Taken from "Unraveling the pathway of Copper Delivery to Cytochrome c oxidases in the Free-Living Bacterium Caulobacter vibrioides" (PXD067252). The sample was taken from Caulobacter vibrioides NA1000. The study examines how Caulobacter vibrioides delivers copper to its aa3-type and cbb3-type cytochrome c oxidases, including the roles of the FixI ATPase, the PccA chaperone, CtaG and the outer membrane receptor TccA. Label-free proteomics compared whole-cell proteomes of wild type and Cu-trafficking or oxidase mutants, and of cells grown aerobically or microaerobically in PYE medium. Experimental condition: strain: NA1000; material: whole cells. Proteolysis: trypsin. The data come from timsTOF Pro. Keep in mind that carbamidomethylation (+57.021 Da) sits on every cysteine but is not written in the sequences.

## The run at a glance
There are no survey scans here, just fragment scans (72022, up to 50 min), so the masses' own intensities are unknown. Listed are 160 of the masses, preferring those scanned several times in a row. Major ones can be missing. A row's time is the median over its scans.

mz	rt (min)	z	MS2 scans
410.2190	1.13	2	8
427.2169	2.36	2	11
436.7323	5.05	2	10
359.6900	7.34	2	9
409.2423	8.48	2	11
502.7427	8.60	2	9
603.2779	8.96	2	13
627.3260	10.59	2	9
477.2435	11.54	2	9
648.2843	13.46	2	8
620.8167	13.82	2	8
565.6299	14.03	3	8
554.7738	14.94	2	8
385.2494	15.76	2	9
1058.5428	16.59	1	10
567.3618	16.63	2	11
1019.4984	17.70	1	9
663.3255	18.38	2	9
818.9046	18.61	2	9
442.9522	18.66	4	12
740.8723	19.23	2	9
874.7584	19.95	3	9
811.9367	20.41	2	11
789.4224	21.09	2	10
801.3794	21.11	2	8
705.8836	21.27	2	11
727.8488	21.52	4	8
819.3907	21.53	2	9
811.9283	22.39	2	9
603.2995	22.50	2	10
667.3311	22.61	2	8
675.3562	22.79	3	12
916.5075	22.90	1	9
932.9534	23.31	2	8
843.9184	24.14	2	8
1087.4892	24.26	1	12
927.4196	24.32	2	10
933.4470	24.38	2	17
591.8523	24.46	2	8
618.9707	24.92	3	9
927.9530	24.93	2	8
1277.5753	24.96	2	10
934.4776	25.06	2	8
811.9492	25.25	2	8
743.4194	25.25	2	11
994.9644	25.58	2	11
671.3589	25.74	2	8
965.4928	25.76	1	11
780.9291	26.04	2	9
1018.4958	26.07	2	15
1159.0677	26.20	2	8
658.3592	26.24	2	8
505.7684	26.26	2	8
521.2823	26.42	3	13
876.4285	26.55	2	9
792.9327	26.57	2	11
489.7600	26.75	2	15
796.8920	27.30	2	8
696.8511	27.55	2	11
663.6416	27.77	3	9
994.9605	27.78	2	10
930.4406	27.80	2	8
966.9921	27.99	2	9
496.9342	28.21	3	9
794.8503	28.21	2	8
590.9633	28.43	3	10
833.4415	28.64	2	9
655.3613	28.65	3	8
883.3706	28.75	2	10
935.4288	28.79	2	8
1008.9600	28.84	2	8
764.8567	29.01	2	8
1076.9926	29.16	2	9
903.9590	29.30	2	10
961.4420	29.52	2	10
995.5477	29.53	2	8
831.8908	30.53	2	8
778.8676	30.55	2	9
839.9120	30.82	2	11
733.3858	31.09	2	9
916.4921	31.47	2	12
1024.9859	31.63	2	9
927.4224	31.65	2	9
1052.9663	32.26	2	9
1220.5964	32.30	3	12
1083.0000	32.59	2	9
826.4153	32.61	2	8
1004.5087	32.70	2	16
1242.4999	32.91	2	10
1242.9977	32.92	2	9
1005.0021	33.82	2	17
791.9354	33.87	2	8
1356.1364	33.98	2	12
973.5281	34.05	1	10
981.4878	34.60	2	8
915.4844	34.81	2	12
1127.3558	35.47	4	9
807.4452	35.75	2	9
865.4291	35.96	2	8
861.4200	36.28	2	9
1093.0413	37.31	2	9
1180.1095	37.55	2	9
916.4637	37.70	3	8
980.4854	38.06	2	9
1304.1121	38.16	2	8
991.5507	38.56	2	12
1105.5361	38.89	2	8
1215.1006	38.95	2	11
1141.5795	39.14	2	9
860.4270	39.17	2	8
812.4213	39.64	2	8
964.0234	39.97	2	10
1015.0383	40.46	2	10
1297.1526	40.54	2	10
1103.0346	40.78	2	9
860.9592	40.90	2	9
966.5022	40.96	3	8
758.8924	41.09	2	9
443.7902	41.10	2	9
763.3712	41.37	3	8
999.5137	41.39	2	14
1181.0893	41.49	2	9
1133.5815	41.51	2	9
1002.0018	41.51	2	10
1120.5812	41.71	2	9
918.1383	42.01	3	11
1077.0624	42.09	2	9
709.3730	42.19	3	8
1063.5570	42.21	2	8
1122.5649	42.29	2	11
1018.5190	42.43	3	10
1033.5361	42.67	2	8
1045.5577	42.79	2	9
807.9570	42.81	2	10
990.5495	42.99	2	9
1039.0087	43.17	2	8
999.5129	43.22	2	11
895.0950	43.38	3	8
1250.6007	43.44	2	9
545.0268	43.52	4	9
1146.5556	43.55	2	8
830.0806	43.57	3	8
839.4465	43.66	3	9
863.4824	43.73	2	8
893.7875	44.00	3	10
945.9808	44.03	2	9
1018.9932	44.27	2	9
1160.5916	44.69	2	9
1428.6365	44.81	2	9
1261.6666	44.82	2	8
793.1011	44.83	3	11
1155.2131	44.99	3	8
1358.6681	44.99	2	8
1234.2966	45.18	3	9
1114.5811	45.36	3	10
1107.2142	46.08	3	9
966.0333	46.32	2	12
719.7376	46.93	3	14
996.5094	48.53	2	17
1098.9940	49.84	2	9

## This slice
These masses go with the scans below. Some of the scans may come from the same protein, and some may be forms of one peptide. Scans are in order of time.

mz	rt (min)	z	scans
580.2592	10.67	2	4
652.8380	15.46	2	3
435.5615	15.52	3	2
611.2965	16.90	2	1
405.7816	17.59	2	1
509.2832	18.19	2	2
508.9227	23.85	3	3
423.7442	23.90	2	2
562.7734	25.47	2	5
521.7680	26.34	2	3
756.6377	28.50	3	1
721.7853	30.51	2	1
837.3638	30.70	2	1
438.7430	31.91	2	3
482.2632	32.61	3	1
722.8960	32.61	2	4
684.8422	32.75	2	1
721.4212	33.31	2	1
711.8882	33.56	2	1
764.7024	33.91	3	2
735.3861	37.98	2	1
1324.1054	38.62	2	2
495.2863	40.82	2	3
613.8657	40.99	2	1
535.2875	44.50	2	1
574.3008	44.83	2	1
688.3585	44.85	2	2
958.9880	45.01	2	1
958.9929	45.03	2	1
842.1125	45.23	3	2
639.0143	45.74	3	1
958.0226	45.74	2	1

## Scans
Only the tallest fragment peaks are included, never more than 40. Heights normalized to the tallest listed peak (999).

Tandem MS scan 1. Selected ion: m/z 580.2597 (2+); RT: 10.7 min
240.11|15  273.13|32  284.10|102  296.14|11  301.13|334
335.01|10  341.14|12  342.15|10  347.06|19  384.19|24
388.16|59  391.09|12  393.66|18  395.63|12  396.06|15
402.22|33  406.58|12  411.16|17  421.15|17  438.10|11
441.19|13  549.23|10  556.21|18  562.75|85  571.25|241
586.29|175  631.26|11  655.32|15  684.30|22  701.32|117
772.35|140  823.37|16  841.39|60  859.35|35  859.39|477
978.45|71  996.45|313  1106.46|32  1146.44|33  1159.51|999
Identified fragments: -
Match: none found

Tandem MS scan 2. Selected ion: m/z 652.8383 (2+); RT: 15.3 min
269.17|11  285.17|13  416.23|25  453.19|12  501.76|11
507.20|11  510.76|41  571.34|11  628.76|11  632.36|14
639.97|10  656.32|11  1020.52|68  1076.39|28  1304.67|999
Identified fragments:
- y4, 416.23
- y10, 1020.52
- y10(2+), 510.76
- b3 +AGR, 285.17
- y10-H2O(2+), 501.76
- precursor, 1304.67
Match: AGRPPSPPESGPR
Confidence in the match: 60%
From: Zn-dependent hydrolase, glyoxalase II family (CCNA_00483, A0A0H3C6Y7), if the peptide is right

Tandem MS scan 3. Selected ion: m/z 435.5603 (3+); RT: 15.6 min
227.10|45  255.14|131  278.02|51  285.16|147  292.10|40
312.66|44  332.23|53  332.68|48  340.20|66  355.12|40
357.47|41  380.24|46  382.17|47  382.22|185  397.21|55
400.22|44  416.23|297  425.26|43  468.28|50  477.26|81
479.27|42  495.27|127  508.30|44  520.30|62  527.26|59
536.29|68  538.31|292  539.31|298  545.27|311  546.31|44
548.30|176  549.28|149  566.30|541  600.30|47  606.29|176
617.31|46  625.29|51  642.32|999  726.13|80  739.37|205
Identified fragments:
- y4, 416.23
- y5 +E, 545.27
- y6 +P, 642.32
- y7 +P, 739.37
- y12(2+), 617.31
- b3 +AGR, 285.16
- b4 +P, 382.22
- b5 +P, 479.27
- b6 +S, 566.30
- y2-NH3, 255.14
- y5-H2O, 527.26
- y6-NH3, 625.29
- y6-H2O(2+), 312.66
- b6-H2O, 548.30
- b6-NH3, 549.28
- a6, 538.31
- int(PE), 227.10
Match: AGRPPSPPESGPR
Confidence in the match: 99%
From: Zn-dependent hydrolase, glyoxalase II family (CCNA_00483, A0A0H3C6Y7)

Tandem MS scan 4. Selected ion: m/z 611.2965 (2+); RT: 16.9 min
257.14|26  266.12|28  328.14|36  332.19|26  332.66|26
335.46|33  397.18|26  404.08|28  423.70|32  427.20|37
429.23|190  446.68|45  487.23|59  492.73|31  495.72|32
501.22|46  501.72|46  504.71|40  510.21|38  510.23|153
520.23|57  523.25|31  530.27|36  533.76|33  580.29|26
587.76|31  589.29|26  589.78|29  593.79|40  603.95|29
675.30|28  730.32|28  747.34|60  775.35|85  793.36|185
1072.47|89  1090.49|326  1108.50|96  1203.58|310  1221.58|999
Identified fragments:
- y3 +EAL, 332.19
- y4 +P, 429.23
- y5 +T, 530.27
- b2 +HQ, 266.12
- b7, 793.36
- b7(2+), 397.18
- b9(2+) +PE, 510.23
- b10 +A, 1090.49
- y10-H2O(2+), 533.76
- b7-H2O, 775.35
- b9-H2O(2+), 501.22
- b9-NH3(2+), 501.72
- b10-H2O, 1072.47
- precursor, 1221.58
Match: HQTTSHTPEAL
Confidence in the match: 99%
From: Outer membrane protein assembly factor BamD (bamD, Q9A6U9)

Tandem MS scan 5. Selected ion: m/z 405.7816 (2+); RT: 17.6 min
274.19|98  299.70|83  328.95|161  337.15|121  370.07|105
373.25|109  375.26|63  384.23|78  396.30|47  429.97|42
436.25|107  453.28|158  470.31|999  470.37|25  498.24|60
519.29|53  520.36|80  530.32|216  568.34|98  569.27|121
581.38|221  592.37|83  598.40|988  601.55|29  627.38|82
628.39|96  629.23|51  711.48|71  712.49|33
Identified fragments:
- y2 +VR, 274.19
- y3 +V, 373.25
- y4 +P, 470.31
- y5 +K, 598.40
- y5(2+), 299.70
- y6 +I, 711.48
- y4-NH3, 453.28
- y5-NH3, 581.38
- b5-NH3, 520.36
Match: VIKPVVR
Confidence in the match: 99%
From: Aryl-alcohol dehydrogenase (CCNA_02479, A0A0H3C967)

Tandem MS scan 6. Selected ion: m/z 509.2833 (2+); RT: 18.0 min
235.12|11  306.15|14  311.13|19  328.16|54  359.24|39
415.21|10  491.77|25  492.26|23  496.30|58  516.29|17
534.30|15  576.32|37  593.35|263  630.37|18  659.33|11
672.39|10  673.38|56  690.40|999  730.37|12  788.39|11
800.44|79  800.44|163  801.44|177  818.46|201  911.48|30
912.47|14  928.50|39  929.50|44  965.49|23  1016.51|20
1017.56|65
Identified fragments:
- y3 +ALR, 359.24
- y4 +H, 496.30
- y5 +P, 593.35
- y6 +P, 690.40
- y7 +Q, 818.46
- b3 +AQQ, 328.16
- b6 +PPH, 659.33
- b7 +A, 730.37
- y5-NH3, 576.32
- y6-NH3, 673.38
- y7-NH3, 801.44
- y8-NH3, 929.50
- b3-NH3, 311.13
- precursor, 1017.56
- int(PH), 235.12
- int(PHA), 306.15
- int(PPHAL), 516.29
Match: AQQPPHALR
Confidence in the match: 99%
From: 3-hydroxybutyryl-CoA dehydratase (CCNA_02658, A0A0H3CCN9)

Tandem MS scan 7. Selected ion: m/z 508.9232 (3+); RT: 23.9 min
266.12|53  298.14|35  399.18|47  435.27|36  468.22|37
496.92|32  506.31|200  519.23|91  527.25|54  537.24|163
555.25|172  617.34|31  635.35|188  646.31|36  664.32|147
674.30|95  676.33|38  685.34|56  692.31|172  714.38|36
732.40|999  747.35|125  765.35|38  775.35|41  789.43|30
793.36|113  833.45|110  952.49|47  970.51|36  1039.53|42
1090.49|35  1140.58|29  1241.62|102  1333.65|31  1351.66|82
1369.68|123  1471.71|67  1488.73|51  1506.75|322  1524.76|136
Against scan 4, this peptide measures about 303.17 Da heavier. The peaks in common include scan 4's b2, b7 and b10. Moved by the same mass: scan 4's y3 to 635.35 (y5 here), y4 to 732.40 (y6 here), y5 to 833.45 (y7 here).
Identified fragments:
- y3 +LFR, 435.27
- y4 +A, 506.31
- y5 +E, 635.35
- y6 +P, 732.40
- y7 +T, 833.45
- y8 +H, 970.51
- b2 +HQ, 266.12
- b4 +TT, 468.22
- b5 +S, 555.25
- b6 +H, 692.31
- b7 +T, 793.36
- b10 +PEA, 1090.49
- y5-H2O, 617.34
- y8-H2O, 952.49
- y9-H2O, 1039.53
- y10-H2O, 1140.58
- y11-H2O, 1241.62
- y12-H2O, 1369.68
- y12-H2O(2+), 685.34
- b5-H2O, 537.24
- b6-H2O, 674.30
- b7-H2O, 775.35
- a6, 664.32
- precursor, 1524.76
- int(PEA), 298.14
Match: HQTTSHTPEALFR
Confidence in the match: 99%
From: Outer membrane protein assembly factor BamD (bamD, Q9A6U9)

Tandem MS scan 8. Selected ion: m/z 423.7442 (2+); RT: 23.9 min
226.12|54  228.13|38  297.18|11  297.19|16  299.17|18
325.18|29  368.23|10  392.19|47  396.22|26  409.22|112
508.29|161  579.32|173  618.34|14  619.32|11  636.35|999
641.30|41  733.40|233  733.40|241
Identified fragments:
- y3 +AYR, 409.22
- y4 +V, 508.29
- y5 +A, 579.32
- y6 +G, 636.35
- y7 +P, 733.40
- y3-NH3, 392.19
- y6-NH3, 619.32
- int(PGA), 226.12
- int(GAV), 228.13
- int(GAVA), 299.17
- int(PGAV), 325.18
- int(PGAVA), 396.22
Match: LPGAVAYR
Confidence in the match: 99%
From: Zn-dependent hydrolase, glyoxalase II family (CCNA_00483, A0A0H3C6Y7)

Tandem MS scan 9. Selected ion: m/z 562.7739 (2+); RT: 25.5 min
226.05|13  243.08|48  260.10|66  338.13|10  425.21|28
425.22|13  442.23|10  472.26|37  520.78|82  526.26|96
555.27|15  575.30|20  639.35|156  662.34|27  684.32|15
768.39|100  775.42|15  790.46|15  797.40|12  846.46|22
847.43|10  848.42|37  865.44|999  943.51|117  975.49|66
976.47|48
Identified fragments:
- y3 +SYR, 425.21
- y4 +T, 526.26
- y5 +I, 639.35
- y6 +E, 768.39
- y7 +P, 865.44
- b2 +MQ, 260.10
- y7-H2O, 847.43
- y7-NH3, 848.42
- y8-H2O, 975.49
- y8-NH3, 976.47
- b2-NH3, 243.08
Match: MQPEITSYR
Confidence in the match: 99%
From: Zn-dependent hydrolase, glyoxalase II family (CCNA_00483, A0A0H3C6Y7)

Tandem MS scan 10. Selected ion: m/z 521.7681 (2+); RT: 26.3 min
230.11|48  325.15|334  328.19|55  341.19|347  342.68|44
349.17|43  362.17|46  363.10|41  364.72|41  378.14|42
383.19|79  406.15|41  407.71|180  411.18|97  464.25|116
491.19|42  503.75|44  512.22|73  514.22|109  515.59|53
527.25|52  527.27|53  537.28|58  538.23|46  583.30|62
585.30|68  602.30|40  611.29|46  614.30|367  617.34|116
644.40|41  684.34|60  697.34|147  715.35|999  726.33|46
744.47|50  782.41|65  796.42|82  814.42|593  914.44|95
Identified fragments:
- y3 +HGK, 341.19
- y4 +W, 527.27
- y5 +S, 614.30
- y6 +T, 715.35
- y7 +V, 814.42
- y7(2+), 407.71
- y8(2+) +L, 464.25
- b3 +DLV, 328.19
- y6-H2O, 697.34
- y6-H2O(2+), 349.17
- y7-H2O, 796.42
- int(TSWH), 512.22
Match: DLVTSWHGK
Confidence in the match: 99%
From: GT1-family glycosyltransferase (CCNA_00469, A0A0H3C3T2)

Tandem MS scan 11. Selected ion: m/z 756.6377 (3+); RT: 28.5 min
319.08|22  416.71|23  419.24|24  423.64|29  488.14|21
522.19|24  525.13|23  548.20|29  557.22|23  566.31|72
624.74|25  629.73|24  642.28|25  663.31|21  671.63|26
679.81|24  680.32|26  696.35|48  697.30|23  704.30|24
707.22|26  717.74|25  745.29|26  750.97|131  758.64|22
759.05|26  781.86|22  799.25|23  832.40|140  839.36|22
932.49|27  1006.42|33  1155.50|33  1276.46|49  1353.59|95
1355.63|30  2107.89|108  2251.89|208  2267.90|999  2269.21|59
Identified fragments:
- y3 +FPR, 419.24
- y4 +F, 566.31
- y6 +HE, 832.40
- y6(2+), 416.71
- y8 +YC, 1155.50
- y10 +PT, 1353.59
- y17, 2107.89
- b6, 707.22
- b11, 1276.46
- b10-H2O(2+), 548.20
- b11-H2O(2+), 629.73
- precursor-NH3(3+), 750.97
- precursor, 2267.90
Match: CPSCSDHAPTYCHEFFPR
Confidence in the match: 90%
From: Aryl-alcohol dehydrogenase (CCNA_02479, A0A0H3C967)

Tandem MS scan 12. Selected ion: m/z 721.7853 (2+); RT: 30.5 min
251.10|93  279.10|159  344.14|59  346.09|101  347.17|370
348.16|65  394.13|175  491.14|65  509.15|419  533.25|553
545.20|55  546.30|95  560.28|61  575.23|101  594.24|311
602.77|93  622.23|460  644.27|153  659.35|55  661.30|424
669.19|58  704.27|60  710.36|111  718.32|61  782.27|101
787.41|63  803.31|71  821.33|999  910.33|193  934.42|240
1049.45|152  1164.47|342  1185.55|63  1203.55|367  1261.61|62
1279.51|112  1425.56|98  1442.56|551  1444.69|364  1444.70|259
Identified fragments:
- y3 +GDR, 347.17
- y4 +W, 533.25
- y5 +Q, 661.30
- y6 +C, 821.33
- y7 +L, 934.42
- y8 +D, 1049.45
- y9 +D, 1164.47
- y10 +D, 1279.51
- b2 +YD, 279.10
- b3 +D, 394.13
- b4 +D, 509.15
- b5 +L, 622.23
- b6 +C, 782.27
- b7 +Q, 910.33
- y5-NH3, 644.27
- y6-H2O, 803.31
- b4-H2O, 491.14
- a2, 251.10
- a5, 594.24
- precursor, 1442.56
- int(DDL), 344.14
- int(DDD), 346.09
Match: YDDDLCQWGDR
Confidence in the match: 99%
From: DUF2199 domain-containing protein (CCNA_03290, A0A0H3CBZ4)

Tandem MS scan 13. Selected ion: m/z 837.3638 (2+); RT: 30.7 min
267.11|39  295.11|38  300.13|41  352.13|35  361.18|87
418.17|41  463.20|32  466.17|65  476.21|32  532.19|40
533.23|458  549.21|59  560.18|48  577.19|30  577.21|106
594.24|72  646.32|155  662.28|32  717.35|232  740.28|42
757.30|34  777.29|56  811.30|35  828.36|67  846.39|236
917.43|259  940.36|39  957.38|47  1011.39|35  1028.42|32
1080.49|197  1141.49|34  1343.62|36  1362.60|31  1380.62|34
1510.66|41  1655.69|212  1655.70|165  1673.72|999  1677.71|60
Identified fragments:
- y3 +ADR, 361.18
- y4 +D, 476.21
- y5 +G, 533.23
- y6 +I, 646.32
- y7 +A, 717.35
- y8 +E, 846.39
- y9 +A, 917.43
- y10 +Y, 1080.49
- y14, 1510.66
- b2 +YM, 295.11
- b3 +G, 352.13
- b4 +N, 466.17
- b5 +Q, 594.24
- b6 +Y, 757.30
- b8 +AE, 957.38
- b9 +A, 1028.42
- b10 +I, 1141.49
- y13-NH3, 1362.60
- b5-NH3, 577.21
- b6-NH3, 740.28
- b7-NH3, 811.30
- b8-NH3, 940.36
- b9-NH3, 1011.39
- a2, 267.11
- precursor-H2O(2+), 828.36
- precursor, 1673.72
- int(GNQ), 300.13
Match: YMGNQYAEAIGDADR
Confidence in the match: 99%
From: Outer membrane protein assembly factor BamD (bamD, Q9A6U9)

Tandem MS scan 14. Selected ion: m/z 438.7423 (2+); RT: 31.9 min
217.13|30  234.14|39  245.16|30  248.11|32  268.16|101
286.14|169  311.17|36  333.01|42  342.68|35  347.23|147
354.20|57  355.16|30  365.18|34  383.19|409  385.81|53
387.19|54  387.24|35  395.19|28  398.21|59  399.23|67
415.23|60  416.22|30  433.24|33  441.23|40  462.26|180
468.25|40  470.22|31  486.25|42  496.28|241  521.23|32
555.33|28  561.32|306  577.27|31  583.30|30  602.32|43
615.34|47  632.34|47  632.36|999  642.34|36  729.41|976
Identified fragments:
- y2 +SK, 234.14
- y3 +L, 347.23
- y4 +D, 462.26
- y5 +V, 561.32
- y6 +A, 632.36
- y7 +P, 729.41
- b4, 415.23
- a2, 217.13
- a4, 387.24
- int(PAV), 268.16
- int(AVD), 286.14
- int(PAVD), 383.19
- int(PAVDL), 496.28
Match: FPAVDLSK
Confidence in the match: 99%
From: Zn-dependent hydrolase, glyoxalase II family (CCNA_00483, A0A0H3C6Y7)

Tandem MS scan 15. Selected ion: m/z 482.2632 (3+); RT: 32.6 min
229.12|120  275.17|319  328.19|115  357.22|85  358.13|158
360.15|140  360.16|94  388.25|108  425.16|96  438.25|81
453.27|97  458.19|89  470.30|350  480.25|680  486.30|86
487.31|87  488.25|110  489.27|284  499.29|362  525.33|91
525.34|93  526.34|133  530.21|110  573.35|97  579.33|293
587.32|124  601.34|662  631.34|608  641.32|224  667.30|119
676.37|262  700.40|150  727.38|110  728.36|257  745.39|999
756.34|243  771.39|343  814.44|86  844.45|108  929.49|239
Identified fragments:
- y3 +AGK, 275.17
- y4 +L, 388.25
- y6 +DQ, 631.34
- y7 +N, 745.39
- y8 +V, 844.45
- y9(2+) +M, 488.25
- b4, 470.30
- b5 +M, 601.34
- b6 +V, 700.40
- b7 +N, 814.44
- b8 +D, 929.49
- y5-NH3, 499.29
- y7-H2O, 727.38
- y7-NH3, 728.36
- b4-NH3, 453.27
- b12-NH3(2+), 641.32
- int(ID), 229.12
- int(NDQ), 358.13
Match: LKIDMVNDQLAGK
Confidence in the match: 99%
From: Outer membrane protein assembly factor BamD (bamD, Q9A6U9)
Further peaks fit a co-eluting peptide: LKDEGLDPVAFSR [z=3] - y4 480.25, y5 579.33, y6 676.37, b7 771.39

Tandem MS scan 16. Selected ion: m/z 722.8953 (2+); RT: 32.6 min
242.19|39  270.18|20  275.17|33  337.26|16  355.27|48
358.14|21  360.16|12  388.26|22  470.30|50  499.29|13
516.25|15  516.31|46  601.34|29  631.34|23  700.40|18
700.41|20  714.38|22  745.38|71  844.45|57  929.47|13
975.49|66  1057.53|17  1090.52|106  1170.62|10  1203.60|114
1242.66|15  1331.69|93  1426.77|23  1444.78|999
Same neutral mass as scan 15, at another charge and at about the same time. Shared peaks include that scan's b5, b6, b8, y3, y4, y6, y7 and y8.
Identified fragments:
- y3 +AGK, 275.17
- y4 +L, 388.26
- y5 +Q, 516.31
- y6 +D, 631.34
- y7 +N, 745.38
- y8 +V, 844.45
- y9 +M, 975.49
- y10 +D, 1090.52
- y11 +I, 1203.60
- y12 +K, 1331.69
- b2 +LK, 242.19
- b3 +I, 355.27
- b4 +D, 470.30
- b5 +M, 601.34
- b6 +V, 700.41
- b8 +ND, 929.47
- b9 +Q, 1057.53
- b10 +L, 1170.62
- y5-NH3, 499.29
- b3-H2O, 337.26
- precursor-NH3(2+), 714.38
- precursor, 1444.78
- int(NDQ), 358.14
- int(IDM), 360.16
Match: LKIDMVNDQLAGK
Confidence in the match: 99%
From: Outer membrane protein assembly factor BamD (bamD, Q9A6U9)

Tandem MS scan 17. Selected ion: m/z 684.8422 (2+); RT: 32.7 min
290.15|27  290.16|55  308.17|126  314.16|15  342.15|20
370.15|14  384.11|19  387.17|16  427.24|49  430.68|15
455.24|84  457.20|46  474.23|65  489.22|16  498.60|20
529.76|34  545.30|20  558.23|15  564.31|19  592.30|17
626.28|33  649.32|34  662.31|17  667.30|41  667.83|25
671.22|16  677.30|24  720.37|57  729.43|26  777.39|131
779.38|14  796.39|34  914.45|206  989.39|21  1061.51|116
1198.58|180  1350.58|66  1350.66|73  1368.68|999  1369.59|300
Identified fragments:
- y2 +DR, 290.15
- y4 +PS, 474.23
- y6 +FV, 720.37
- y7 +G, 777.39
- y8 +H, 914.45
- y9 +F, 1061.51
- y10 +H, 1198.58
- b3 +GIH, 308.17
- b4 +F, 455.24
- b5 +H, 592.30
- b6 +G, 649.32
- b7 +F, 796.39
- y4-NH3, 457.20
- b3-H2O, 290.16
- a4, 427.24
- a5, 564.31
- precursor, 1368.68
- int(FHG), 342.15
Match: GIHFHGFVPSDR
Confidence in the match: 99%
From: GT1-family glycosyltransferase (CCNA_00469, A0A0H3C3T2)

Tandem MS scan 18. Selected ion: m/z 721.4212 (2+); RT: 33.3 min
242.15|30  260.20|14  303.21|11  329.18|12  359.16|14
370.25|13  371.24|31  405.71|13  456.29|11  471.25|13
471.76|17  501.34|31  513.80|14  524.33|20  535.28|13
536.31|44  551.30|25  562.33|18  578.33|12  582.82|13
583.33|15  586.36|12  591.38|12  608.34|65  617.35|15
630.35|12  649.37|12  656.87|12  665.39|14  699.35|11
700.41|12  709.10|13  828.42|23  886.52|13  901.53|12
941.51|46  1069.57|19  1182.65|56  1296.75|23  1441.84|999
Identified fragments:
- y2 +LK, 260.20
- y4 +LQ, 501.34
- y10(2+), 608.34
- b8, 941.51
- b8(2+), 471.25
- b10 +LQ, 1182.65
- y3-H2O, 370.25
- b10-H2O(2+), 582.82
- precursor, 1441.84
Match: ILNTVRDELQLK
Confidence in the match: 40%
From: GT1-family glycosyltransferase (CCNA_00469, A0A0H3C3T2), if the peptide is right

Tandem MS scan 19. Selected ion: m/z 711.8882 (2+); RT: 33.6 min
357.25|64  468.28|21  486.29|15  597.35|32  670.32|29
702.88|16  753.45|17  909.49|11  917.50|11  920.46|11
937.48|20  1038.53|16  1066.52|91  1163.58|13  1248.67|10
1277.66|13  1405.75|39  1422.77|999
Identified fragments:
- y3 +PLK, 357.25
- y4 +E, 486.29
- y7 +PAV, 753.45
- y11(2+), 597.35
- b6, 670.32
- b9 +PAV, 937.48
- b10 +E, 1066.52
- b11 +P, 1163.58
- y4-H2O, 468.28
- b9-NH3, 920.46
- a9, 909.49
- a10, 1038.53
- precursor-H2O(2+), 702.88
- precursor, 1422.77
Match: NDNGLRPAVEPLK
Confidence in the match: 90%
From: Outer membrane protein assembly factor BamD (bamD, Q9A6U9)

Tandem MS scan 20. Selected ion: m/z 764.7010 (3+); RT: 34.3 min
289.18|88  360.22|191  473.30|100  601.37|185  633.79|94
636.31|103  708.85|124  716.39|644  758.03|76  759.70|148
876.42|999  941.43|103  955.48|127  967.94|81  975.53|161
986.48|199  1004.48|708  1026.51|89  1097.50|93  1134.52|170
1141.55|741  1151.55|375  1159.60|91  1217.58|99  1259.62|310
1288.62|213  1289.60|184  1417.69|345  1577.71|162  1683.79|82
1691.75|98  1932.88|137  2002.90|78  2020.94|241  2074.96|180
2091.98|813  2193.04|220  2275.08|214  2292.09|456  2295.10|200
Identified fragments: -
Match: no reliable match
Some peaks fit a peptide that may have been co-isolated: VTASDRPDLADFQCNGALAAAK [z=3] - y3 289.18, y4 360.22, y7 601.37, b9 955.48, b11 1141.55, b12 1288.62

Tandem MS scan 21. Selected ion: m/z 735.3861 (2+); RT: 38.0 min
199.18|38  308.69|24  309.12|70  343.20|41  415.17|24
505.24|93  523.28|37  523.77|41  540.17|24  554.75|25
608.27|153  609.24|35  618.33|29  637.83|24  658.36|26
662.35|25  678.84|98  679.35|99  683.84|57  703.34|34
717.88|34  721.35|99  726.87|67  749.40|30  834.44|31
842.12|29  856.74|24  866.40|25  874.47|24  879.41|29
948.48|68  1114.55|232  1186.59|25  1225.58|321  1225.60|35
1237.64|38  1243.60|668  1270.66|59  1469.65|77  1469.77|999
Identified fragments:
- y5, 608.27
- y6 +L, 721.35
- y7 +L, 834.44
- y8 +N, 948.48
- y10 +S(-h2o)P, 1114.55
- y11 +E, 1243.60
- y12(2+) +I, 678.84
- y6-H2O, 703.34
- y11-H2O, 1225.58
- b6-H2O, 618.33
- a2, 199.18
- precursor-NH3(2+), 726.87
- precursor, 1469.77
- y12(2+) iso1, 679.35
Match: LIES(-h2o)PNLLNEMSK
Confidence in the match: 90%
From: GT1-family glycosyltransferase (CCNA_00469, A0A0H3C3T2)

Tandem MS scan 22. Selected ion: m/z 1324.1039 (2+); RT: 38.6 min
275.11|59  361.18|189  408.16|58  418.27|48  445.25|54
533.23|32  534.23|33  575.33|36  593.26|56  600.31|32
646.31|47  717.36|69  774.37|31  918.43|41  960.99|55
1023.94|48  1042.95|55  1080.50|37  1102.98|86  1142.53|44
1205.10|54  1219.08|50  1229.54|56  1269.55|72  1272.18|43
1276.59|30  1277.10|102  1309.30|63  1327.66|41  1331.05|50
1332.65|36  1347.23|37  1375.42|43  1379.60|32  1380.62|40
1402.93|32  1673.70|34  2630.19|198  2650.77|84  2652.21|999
Against scan 13, the neutral mass is about 973.48 Da heavier. Shared peaks include scan 13's y3, y5, y6, y7 and y10.
Identified fragments:
- y3 +ADR, 361.18
- y5 +GD, 533.23
- y6 +I, 646.31
- y7 +A, 717.36
- y10 +YAE, 1080.50
- y13 +GNQ, 1379.60
- y15 +YM, 1673.70
- b4, 445.25
- y19-NH3(2+), 1042.95
Match: SILMTGYAHYMGNQYAEAIGDADR
Confidence in the match: 90%
From: Outer membrane protein assembly factor BamD (bamD, Q9A6U9)

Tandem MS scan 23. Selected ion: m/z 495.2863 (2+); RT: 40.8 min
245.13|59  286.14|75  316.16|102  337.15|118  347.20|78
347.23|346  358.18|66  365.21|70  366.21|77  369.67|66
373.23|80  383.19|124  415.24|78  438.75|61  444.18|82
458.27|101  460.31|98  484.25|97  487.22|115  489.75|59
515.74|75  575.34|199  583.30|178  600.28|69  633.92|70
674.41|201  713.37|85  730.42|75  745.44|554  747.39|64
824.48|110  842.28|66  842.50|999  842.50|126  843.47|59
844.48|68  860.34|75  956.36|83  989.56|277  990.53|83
Against scan 14, this peptide measures about 113.09 Da heavier. The peaks in common include that scan's b4. Moved by the same mass: that scan's y2 to 347.23 (y3 here), y3 to 460.31 (y4 here), y4 to 575.34 (y5 here), y5 to 674.41 (y6 here), y6 to 745.44 (y7 here).
Identified fragments:
- y3 +SKL, 347.23
- y4 +L, 460.31
- y5 +D, 575.34
- y6 +V, 674.41
- y7 +A, 745.44
- y7(2+), 373.23
- y8 +P, 842.50
- b2 +FP, 245.13
- b3 +A, 316.16
- b4 +V, 415.24
- y8-H2O, 824.48
- precursor, 989.56
- int(PAVD), 383.19
- int(PAVDLS), 583.30
Match: FPAVDLSKL
Confidence in the match: 99%
From: Zn-dependent hydrolase, glyoxalase II family (CCNA_00483, A0A0H3C6Y7)

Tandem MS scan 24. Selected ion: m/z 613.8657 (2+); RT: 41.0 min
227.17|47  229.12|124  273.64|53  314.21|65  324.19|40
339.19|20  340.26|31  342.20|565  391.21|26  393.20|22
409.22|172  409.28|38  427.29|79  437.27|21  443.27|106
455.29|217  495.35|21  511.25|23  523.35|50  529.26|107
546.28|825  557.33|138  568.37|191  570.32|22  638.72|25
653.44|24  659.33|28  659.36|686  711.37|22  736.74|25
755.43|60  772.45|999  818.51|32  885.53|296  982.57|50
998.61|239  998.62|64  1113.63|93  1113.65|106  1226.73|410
Identified fragments:
- y3 +SFR, 409.22
- y4 +H, 546.28
- y5 +I, 659.36
- y6 +L, 772.45
- y7 +L, 885.53
- y7(2+), 443.27
- y8 +L, 998.62
- y9 +D, 1113.65
- y9(2+), 557.33
- b2 +ID, 229.12
- b3 +L, 342.20
- b4 +L, 455.29
- b5 +L, 568.37
- b7 +IH, 818.51
- y3-H2O, 391.21
- y4-NH3, 529.26
- y6-NH3, 755.43
- b3-H2O, 324.19
- b4-H2O, 437.27
- a3, 314.21
- a4, 427.29
- precursor, 1226.73
- int(LL), 227.17
- int(LLL), 340.26
Match: IDLLLIHSFR
Confidence in the match: 99%
From: GT1-family glycosyltransferase (CCNA_00469, A0A0H3C3T2)

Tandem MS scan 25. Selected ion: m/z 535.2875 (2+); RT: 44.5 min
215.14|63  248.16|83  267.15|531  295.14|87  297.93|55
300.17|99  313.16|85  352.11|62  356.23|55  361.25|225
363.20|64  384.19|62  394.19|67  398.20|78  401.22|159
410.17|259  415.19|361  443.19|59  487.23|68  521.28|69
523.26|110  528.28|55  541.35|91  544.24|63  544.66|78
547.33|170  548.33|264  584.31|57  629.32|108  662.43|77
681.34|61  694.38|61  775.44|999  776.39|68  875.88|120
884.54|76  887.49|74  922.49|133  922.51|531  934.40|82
Identified fragments:
- y2 +TK, 248.16
- y3 +I, 361.25
- y4 +W, 547.33
- y6 +DL, 775.44
- y7 +F, 922.51
- b2 +FF, 295.14
- b3 +D, 410.17
- b4 +L, 523.26
- a2, 267.15
- int(IT), 215.14
- int(DLWI), 528.28
Match: FFDLWITK
Confidence in the match: 99%
From: Type IV secretory pathway, VirB3 protein (CCNA_02500, A0A0H3C9Y0)

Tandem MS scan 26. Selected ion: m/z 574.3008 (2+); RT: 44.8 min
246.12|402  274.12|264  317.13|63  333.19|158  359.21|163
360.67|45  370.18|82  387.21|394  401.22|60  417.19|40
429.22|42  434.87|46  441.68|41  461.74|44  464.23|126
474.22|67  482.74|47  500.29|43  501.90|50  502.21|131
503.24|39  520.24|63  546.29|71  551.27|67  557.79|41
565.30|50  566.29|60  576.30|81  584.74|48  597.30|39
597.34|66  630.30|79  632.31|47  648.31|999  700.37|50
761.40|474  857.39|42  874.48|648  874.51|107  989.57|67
Identified fragments:
- y2 +WK, 333.19
- y3 +M, 464.23
- y4 +S, 551.27
- y5 +P, 648.31
- y6 +L, 761.40
- y7 +L, 874.48
- b2 +CL, 274.12
- b3 +L, 387.21
- b4 +L, 500.29
- b5 +P, 597.34
- y5-H2O, 630.30
- a2, 246.12
- a3, 359.21
- precursor-H2O(2+), 565.30
Match: CLLLPSMWK
Confidence in the match: 99%
From: GT1-family glycosyltransferase (CCNA_00469, A0A0H3C3T2)

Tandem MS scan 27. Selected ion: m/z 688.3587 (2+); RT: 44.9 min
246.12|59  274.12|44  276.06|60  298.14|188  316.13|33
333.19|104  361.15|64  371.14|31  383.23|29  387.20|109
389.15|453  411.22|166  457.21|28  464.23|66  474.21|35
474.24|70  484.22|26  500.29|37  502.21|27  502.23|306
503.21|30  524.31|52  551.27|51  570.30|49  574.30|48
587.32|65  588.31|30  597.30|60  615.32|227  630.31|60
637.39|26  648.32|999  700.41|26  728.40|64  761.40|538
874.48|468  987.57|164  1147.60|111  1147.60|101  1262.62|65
Compared with scan 26, the neutral mass is about 228.12 Da heavier. Recurring here: scan 26's y2, y3, y4, y5, y6 and y7. Moved by the same mass: that scan's b2 to 502.23 (b4 here), b3 to 615.32 (b5 here), b4 to 728.40 (b6 here).
Identified fragments:
- y2 +WK, 333.19
- y3 +M, 464.23
- y4 +S, 551.27
- y5 +P, 648.32
- y6 +L, 761.40
- y7 +L, 874.48
- y8 +L, 987.57
- y9 +C, 1147.60
- y9(2+), 574.30
- y10 +D, 1262.62
- b3 +IDC, 389.15
- b4 +L, 502.23
- b5 +L, 615.32
- b6 +L, 728.40
- y5-H2O, 630.31
- b3-H2O, 371.14
- b4-H2O, 484.22
- b5-H2O, 597.30
- a3, 361.15
- a4, 474.24
- a5, 587.32
- a6, 700.41
- int(CL-CO), 246.12
- int(CL), 274.12
- int(DC), 276.06
- int(PSM), 316.13
- int(CLL), 387.20
- int(CLLL), 500.29
- int(PSMW), 502.21
Match: IDCLLLPSMWK
Confidence in the match: 99%
From: GT1-family glycosyltransferase (CCNA_00469, A0A0H3C3T2)

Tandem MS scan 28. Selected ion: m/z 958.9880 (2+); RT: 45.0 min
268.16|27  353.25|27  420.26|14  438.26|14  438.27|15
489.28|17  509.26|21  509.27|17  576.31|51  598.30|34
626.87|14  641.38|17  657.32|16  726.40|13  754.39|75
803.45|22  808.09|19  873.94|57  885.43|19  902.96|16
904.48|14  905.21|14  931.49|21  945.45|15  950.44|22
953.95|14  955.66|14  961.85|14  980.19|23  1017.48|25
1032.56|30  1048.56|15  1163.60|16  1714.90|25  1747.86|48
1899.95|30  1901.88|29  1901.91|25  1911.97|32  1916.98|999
Identified fragments:
- y5, 576.31
- y8 +GAV, 803.45
- y10 +GA, 931.49
- y11 +T, 1032.56
- y12 +M, 1163.60
- y18(2+), 873.94
- b3 +LGP, 268.16
- b5 +LG, 438.27
- b6 +C, 598.30
- b8 +GV, 754.39
- b9 +M, 885.43
- b5-H2O, 420.26
- a8, 726.40
- precursor, 1916.98
Match: LGPLGCGVMTGAGAVMNALK
Confidence in the match: 90%
From: Aryl-alcohol dehydrogenase (CCNA_02479, A0A0H3C967)

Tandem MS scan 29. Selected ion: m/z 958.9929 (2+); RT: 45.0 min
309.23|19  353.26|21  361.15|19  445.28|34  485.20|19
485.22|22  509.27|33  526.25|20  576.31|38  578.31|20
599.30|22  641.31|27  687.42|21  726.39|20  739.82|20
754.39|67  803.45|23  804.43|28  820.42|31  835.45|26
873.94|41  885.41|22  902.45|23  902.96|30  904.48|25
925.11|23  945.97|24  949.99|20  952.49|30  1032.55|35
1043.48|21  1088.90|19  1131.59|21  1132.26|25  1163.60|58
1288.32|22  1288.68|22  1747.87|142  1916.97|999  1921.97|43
The same precursor as scan 28 and at about the same time. Recurring here: scan 28's b8, y5, y8, y11, y12 and y18(2+).
Identified fragments:
- y4, 445.28
- y5 +M, 576.31
- y8 +GAV, 803.45
- y11 +TGA, 1032.55
- y12 +M, 1163.60
- y18(2+), 873.94
- y19(2+) +G, 902.45
- b8, 754.39
- b11 +MTG, 1043.48
- precursor-H2O(2+), 949.99
- precursor, 1916.97
- y19(2+) iso1, 902.96
Match: LGPLGCGVMTGAGAVMNALK
Confidence in the match: 90%
From: Aryl-alcohol dehydrogenase (CCNA_02479, A0A0H3C967)

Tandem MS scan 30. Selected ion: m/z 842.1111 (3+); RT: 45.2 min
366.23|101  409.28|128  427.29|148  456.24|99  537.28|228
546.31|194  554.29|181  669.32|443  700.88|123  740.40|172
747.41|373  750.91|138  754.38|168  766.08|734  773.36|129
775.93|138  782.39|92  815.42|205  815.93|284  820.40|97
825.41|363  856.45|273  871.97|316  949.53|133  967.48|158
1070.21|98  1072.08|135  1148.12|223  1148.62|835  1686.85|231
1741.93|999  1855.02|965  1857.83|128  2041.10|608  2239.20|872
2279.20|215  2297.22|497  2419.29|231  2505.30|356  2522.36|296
Identified fragments:
- y11(2+), 546.31
- y17, 1741.93
- y18 +I, 1855.02
- y19 +W, 2041.10
- y21 +PT, 2239.20
- y22(2+) +G, 1148.62
- y22(3+), 766.08
- y22-NH3, 2279.20
- int(PTWILE), 740.40
Match: DLGPTWILETGLHTGHLSAAGHLK
Confidence in the match: 90%
From: Zn-dependent hydrolase, glyoxalase II family (CCNA_00483, A0A0H3C6Y7)

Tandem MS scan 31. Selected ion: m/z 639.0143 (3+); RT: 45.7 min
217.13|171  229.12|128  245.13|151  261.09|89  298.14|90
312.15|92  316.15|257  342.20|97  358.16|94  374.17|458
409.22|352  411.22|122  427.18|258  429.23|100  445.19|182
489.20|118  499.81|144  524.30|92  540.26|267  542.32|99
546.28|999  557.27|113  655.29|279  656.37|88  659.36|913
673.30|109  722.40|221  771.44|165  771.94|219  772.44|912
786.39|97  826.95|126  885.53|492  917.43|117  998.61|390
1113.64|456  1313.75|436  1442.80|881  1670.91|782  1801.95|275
Relative to scan 24, the neutral mass is about 688.30 Da heavier. The peaks in common include that scan's y3, y4, y5, y6, y7, y8 and y9. Moved by the same mass: scan 24's b2 to 917.43 (b8 here).
Identified fragments:
- y3 +SFR, 409.22
- y4 +H, 546.28
- y5 +I, 659.36
- y6 +L, 772.44
- y7 +L, 885.53
- y8 +L, 998.61
- y8(2+), 499.81
- y9 +D, 1113.64
- y11 +SI, 1313.75
- y12 +E, 1442.80
- y13(2+) +V, 771.44
- y14 +E, 1670.91
- y15 +M, 1801.95
- b2 +LM, 245.13
- b3 +E, 374.17
- b8, 917.43
- y14-H2O(2+), 826.95
- a2, 217.13
- int(EV), 229.12
- int(ME), 261.09
- int(VES-H2O), 298.14
- int(VES), 316.15
- int(IDL), 342.20
- int(EVE), 358.16
- int(VESI), 429.23
- int(EVES), 445.19
- int(MEVE), 489.20
- y13(2+) iso1, 771.94
Match: LMEVESIDLLLIHSFR
Confidence in the match: 99%
From: GT1-family glycosyltransferase (CCNA_00469, A0A0H3C3T2)

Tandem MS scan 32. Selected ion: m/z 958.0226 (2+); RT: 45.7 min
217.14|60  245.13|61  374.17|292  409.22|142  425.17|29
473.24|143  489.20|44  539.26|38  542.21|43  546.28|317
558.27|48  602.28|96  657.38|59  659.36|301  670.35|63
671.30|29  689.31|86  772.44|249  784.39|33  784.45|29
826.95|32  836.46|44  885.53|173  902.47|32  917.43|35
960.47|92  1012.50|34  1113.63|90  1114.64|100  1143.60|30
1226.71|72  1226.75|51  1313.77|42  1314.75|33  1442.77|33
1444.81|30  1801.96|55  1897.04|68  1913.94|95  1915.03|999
The same neutral mass as scan 31, at another charge and at about the same time. Recurring here: scan 31's y3, y4, y5, y6, y7, y9, y11 and y15.
Identified fragments:
- y3 +SFR, 409.22
- y4 +H, 546.28
- y5 +I, 659.36
- y6 +L, 772.44
- y7 +L, 885.53
- y9 +DL, 1113.63
- y10 +I, 1226.71
- y11 +S, 1313.77
- y11(2+), 657.38
- y15, 1801.96
- b2 +LM, 245.13
- b3 +E, 374.17
- b4 +V, 473.24
- b5 +E, 602.28
- b6 +S, 689.31
- b8 +ID, 917.43
- b10 +LL, 1143.60
- y14-H2O(2+), 826.95
- b6-H2O, 671.30
- b7-H2O, 784.39
- b9-H2O, 1012.50
- a2, 217.14
- precursor, 1915.03
- int(MEVE), 489.20
- y9 iso1, 1114.64
Match: LMEVESIDLLLIHSFR
Confidence in the match: 99%
From: GT1-family glycosyltransferase (CCNA_00469, A0A0H3C3T2)

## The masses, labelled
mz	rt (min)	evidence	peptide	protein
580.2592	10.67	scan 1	unassigned	-
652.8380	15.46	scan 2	AGRPPSPPESGPR (uncertain)	Zn-dependent hydrolase, glyoxalase II family (A0A0H3C6Y7), if the peptide is right
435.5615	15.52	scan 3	AGRPPSPPESGPR	Zn-dependent hydrolase, glyoxalase II family (A0A0H3C6Y7)
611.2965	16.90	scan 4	HQTTSHTPEAL	bamD
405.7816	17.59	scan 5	VIKPVVR	Aryl-alcohol dehydrogenase (A0A0H3C967)
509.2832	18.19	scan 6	AQQPPHALR	3-hydroxybutyryl-CoA dehydratase (A0A0H3CCN9)
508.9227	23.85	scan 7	HQTTSHTPEALFR	bamD
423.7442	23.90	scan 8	LPGAVAYR	Zn-dependent hydrolase, glyoxalase II family (A0A0H3C6Y7)
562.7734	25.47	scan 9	MQPEITSYR	Zn-dependent hydrolase, glyoxalase II family (A0A0H3C6Y7)
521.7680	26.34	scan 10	DLVTSWHGK	GT1-family glycosyltransferase (A0A0H3C3T2)
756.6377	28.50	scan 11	CPSCSDHAPTYCHEFFPR	Aryl-alcohol dehydrogenase (A0A0H3C967)
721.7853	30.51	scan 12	YDDDLCQWGDR	DUF2199 domain-containing protein (A0A0H3CBZ4)
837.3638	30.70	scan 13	YMGNQYAEAIGDADR	bamD
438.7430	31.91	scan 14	FPAVDLSK	Zn-dependent hydrolase, glyoxalase II family (A0A0H3C6Y7)
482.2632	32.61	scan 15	LKIDMVNDQLAGK	bamD
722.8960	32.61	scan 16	LKIDMVNDQLAGK	bamD
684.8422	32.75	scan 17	GIHFHGFVPSDR	GT1-family glycosyltransferase (A0A0H3C3T2)
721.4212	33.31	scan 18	ILNTVRDELQLK (only a guess)	GT1-family glycosyltransferase (A0A0H3C3T2), if the peptide is right
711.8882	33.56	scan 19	NDNGLRPAVEPLK	bamD
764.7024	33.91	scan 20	unassigned	-
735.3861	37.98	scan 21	LIES(-h2o)PNLLNEMSK	GT1-family glycosyltransferase (A0A0H3C3T2)
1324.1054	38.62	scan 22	SILMTGYAHYMGNQYAEAIGDADR	bamD
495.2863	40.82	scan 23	FPAVDLSKL	Zn-dependent hydrolase, glyoxalase II family (A0A0H3C6Y7)
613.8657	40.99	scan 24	IDLLLIHSFR	GT1-family glycosyltransferase (A0A0H3C3T2)
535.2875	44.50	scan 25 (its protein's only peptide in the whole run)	FFDLWITK	Type IV secretory pathway, VirB3 protein (A0A0H3C9Y0) (rests on one peptide)
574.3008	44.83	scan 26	CLLLPSMWK	GT1-family glycosyltransferase (A0A0H3C3T2)
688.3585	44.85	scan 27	IDCLLLPSMWK	GT1-family glycosyltransferase (A0A0H3C3T2)
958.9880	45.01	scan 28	LGPLGCGVMTGAGAVMNALK	Aryl-alcohol dehydrogenase (A0A0H3C967)
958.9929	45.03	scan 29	LGPLGCGVMTGAGAVMNALK	Aryl-alcohol dehydrogenase (A0A0H3C967)
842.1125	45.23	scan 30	DLGPTWILETGLHTGHLSAAGHLK	Zn-dependent hydrolase, glyoxalase II family (A0A0H3C6Y7)
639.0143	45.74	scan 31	LMEVESIDLLLIHSFR	GT1-family glycosyltransferase (A0A0H3C3T2)
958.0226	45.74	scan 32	LMEVESIDLLLIHSFR	GT1-family glycosyltransferase (A0A0H3C3T2)

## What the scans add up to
- Scans 3, 8, 9, 14, 23 and 30: 6 peptides of Zn-dependent hydrolase, glyoxalase II family (CCNA_00483, A0A0H3C6Y7). These scans cover residues 2-10, 61-84, 146-153 and 260-281 of its 281 residues. Scan 2 may belong here too.
- Scans 4, 7, 13, 15, 16, 19 and 22: 6 peptides of Outer membrane protein assembly factor BamD (bamD, Q9A6U9). These scans cover residues 80-103, 164-176, 204-216 and 255-267 of its 305 residues.
- Scans 5, 11, 28 and 29: 3 peptides of Aryl-alcohol dehydrogenase (CCNA_02479, A0A0H3C967). These scans cover residues 93-110, 163-182 and 358-364 of its 366 residues.
- Scans 10, 17, 21, 24, 26, 27, 31 and 32: 7 peptides of GT1-family glycosyltransferase (CCNA_00469, A0A0H3C3T2). These scans cover residues 99-114, 267-275, 277-288, 296-306 and 359-371 of its 407 residues. Scan 18 may belong here too.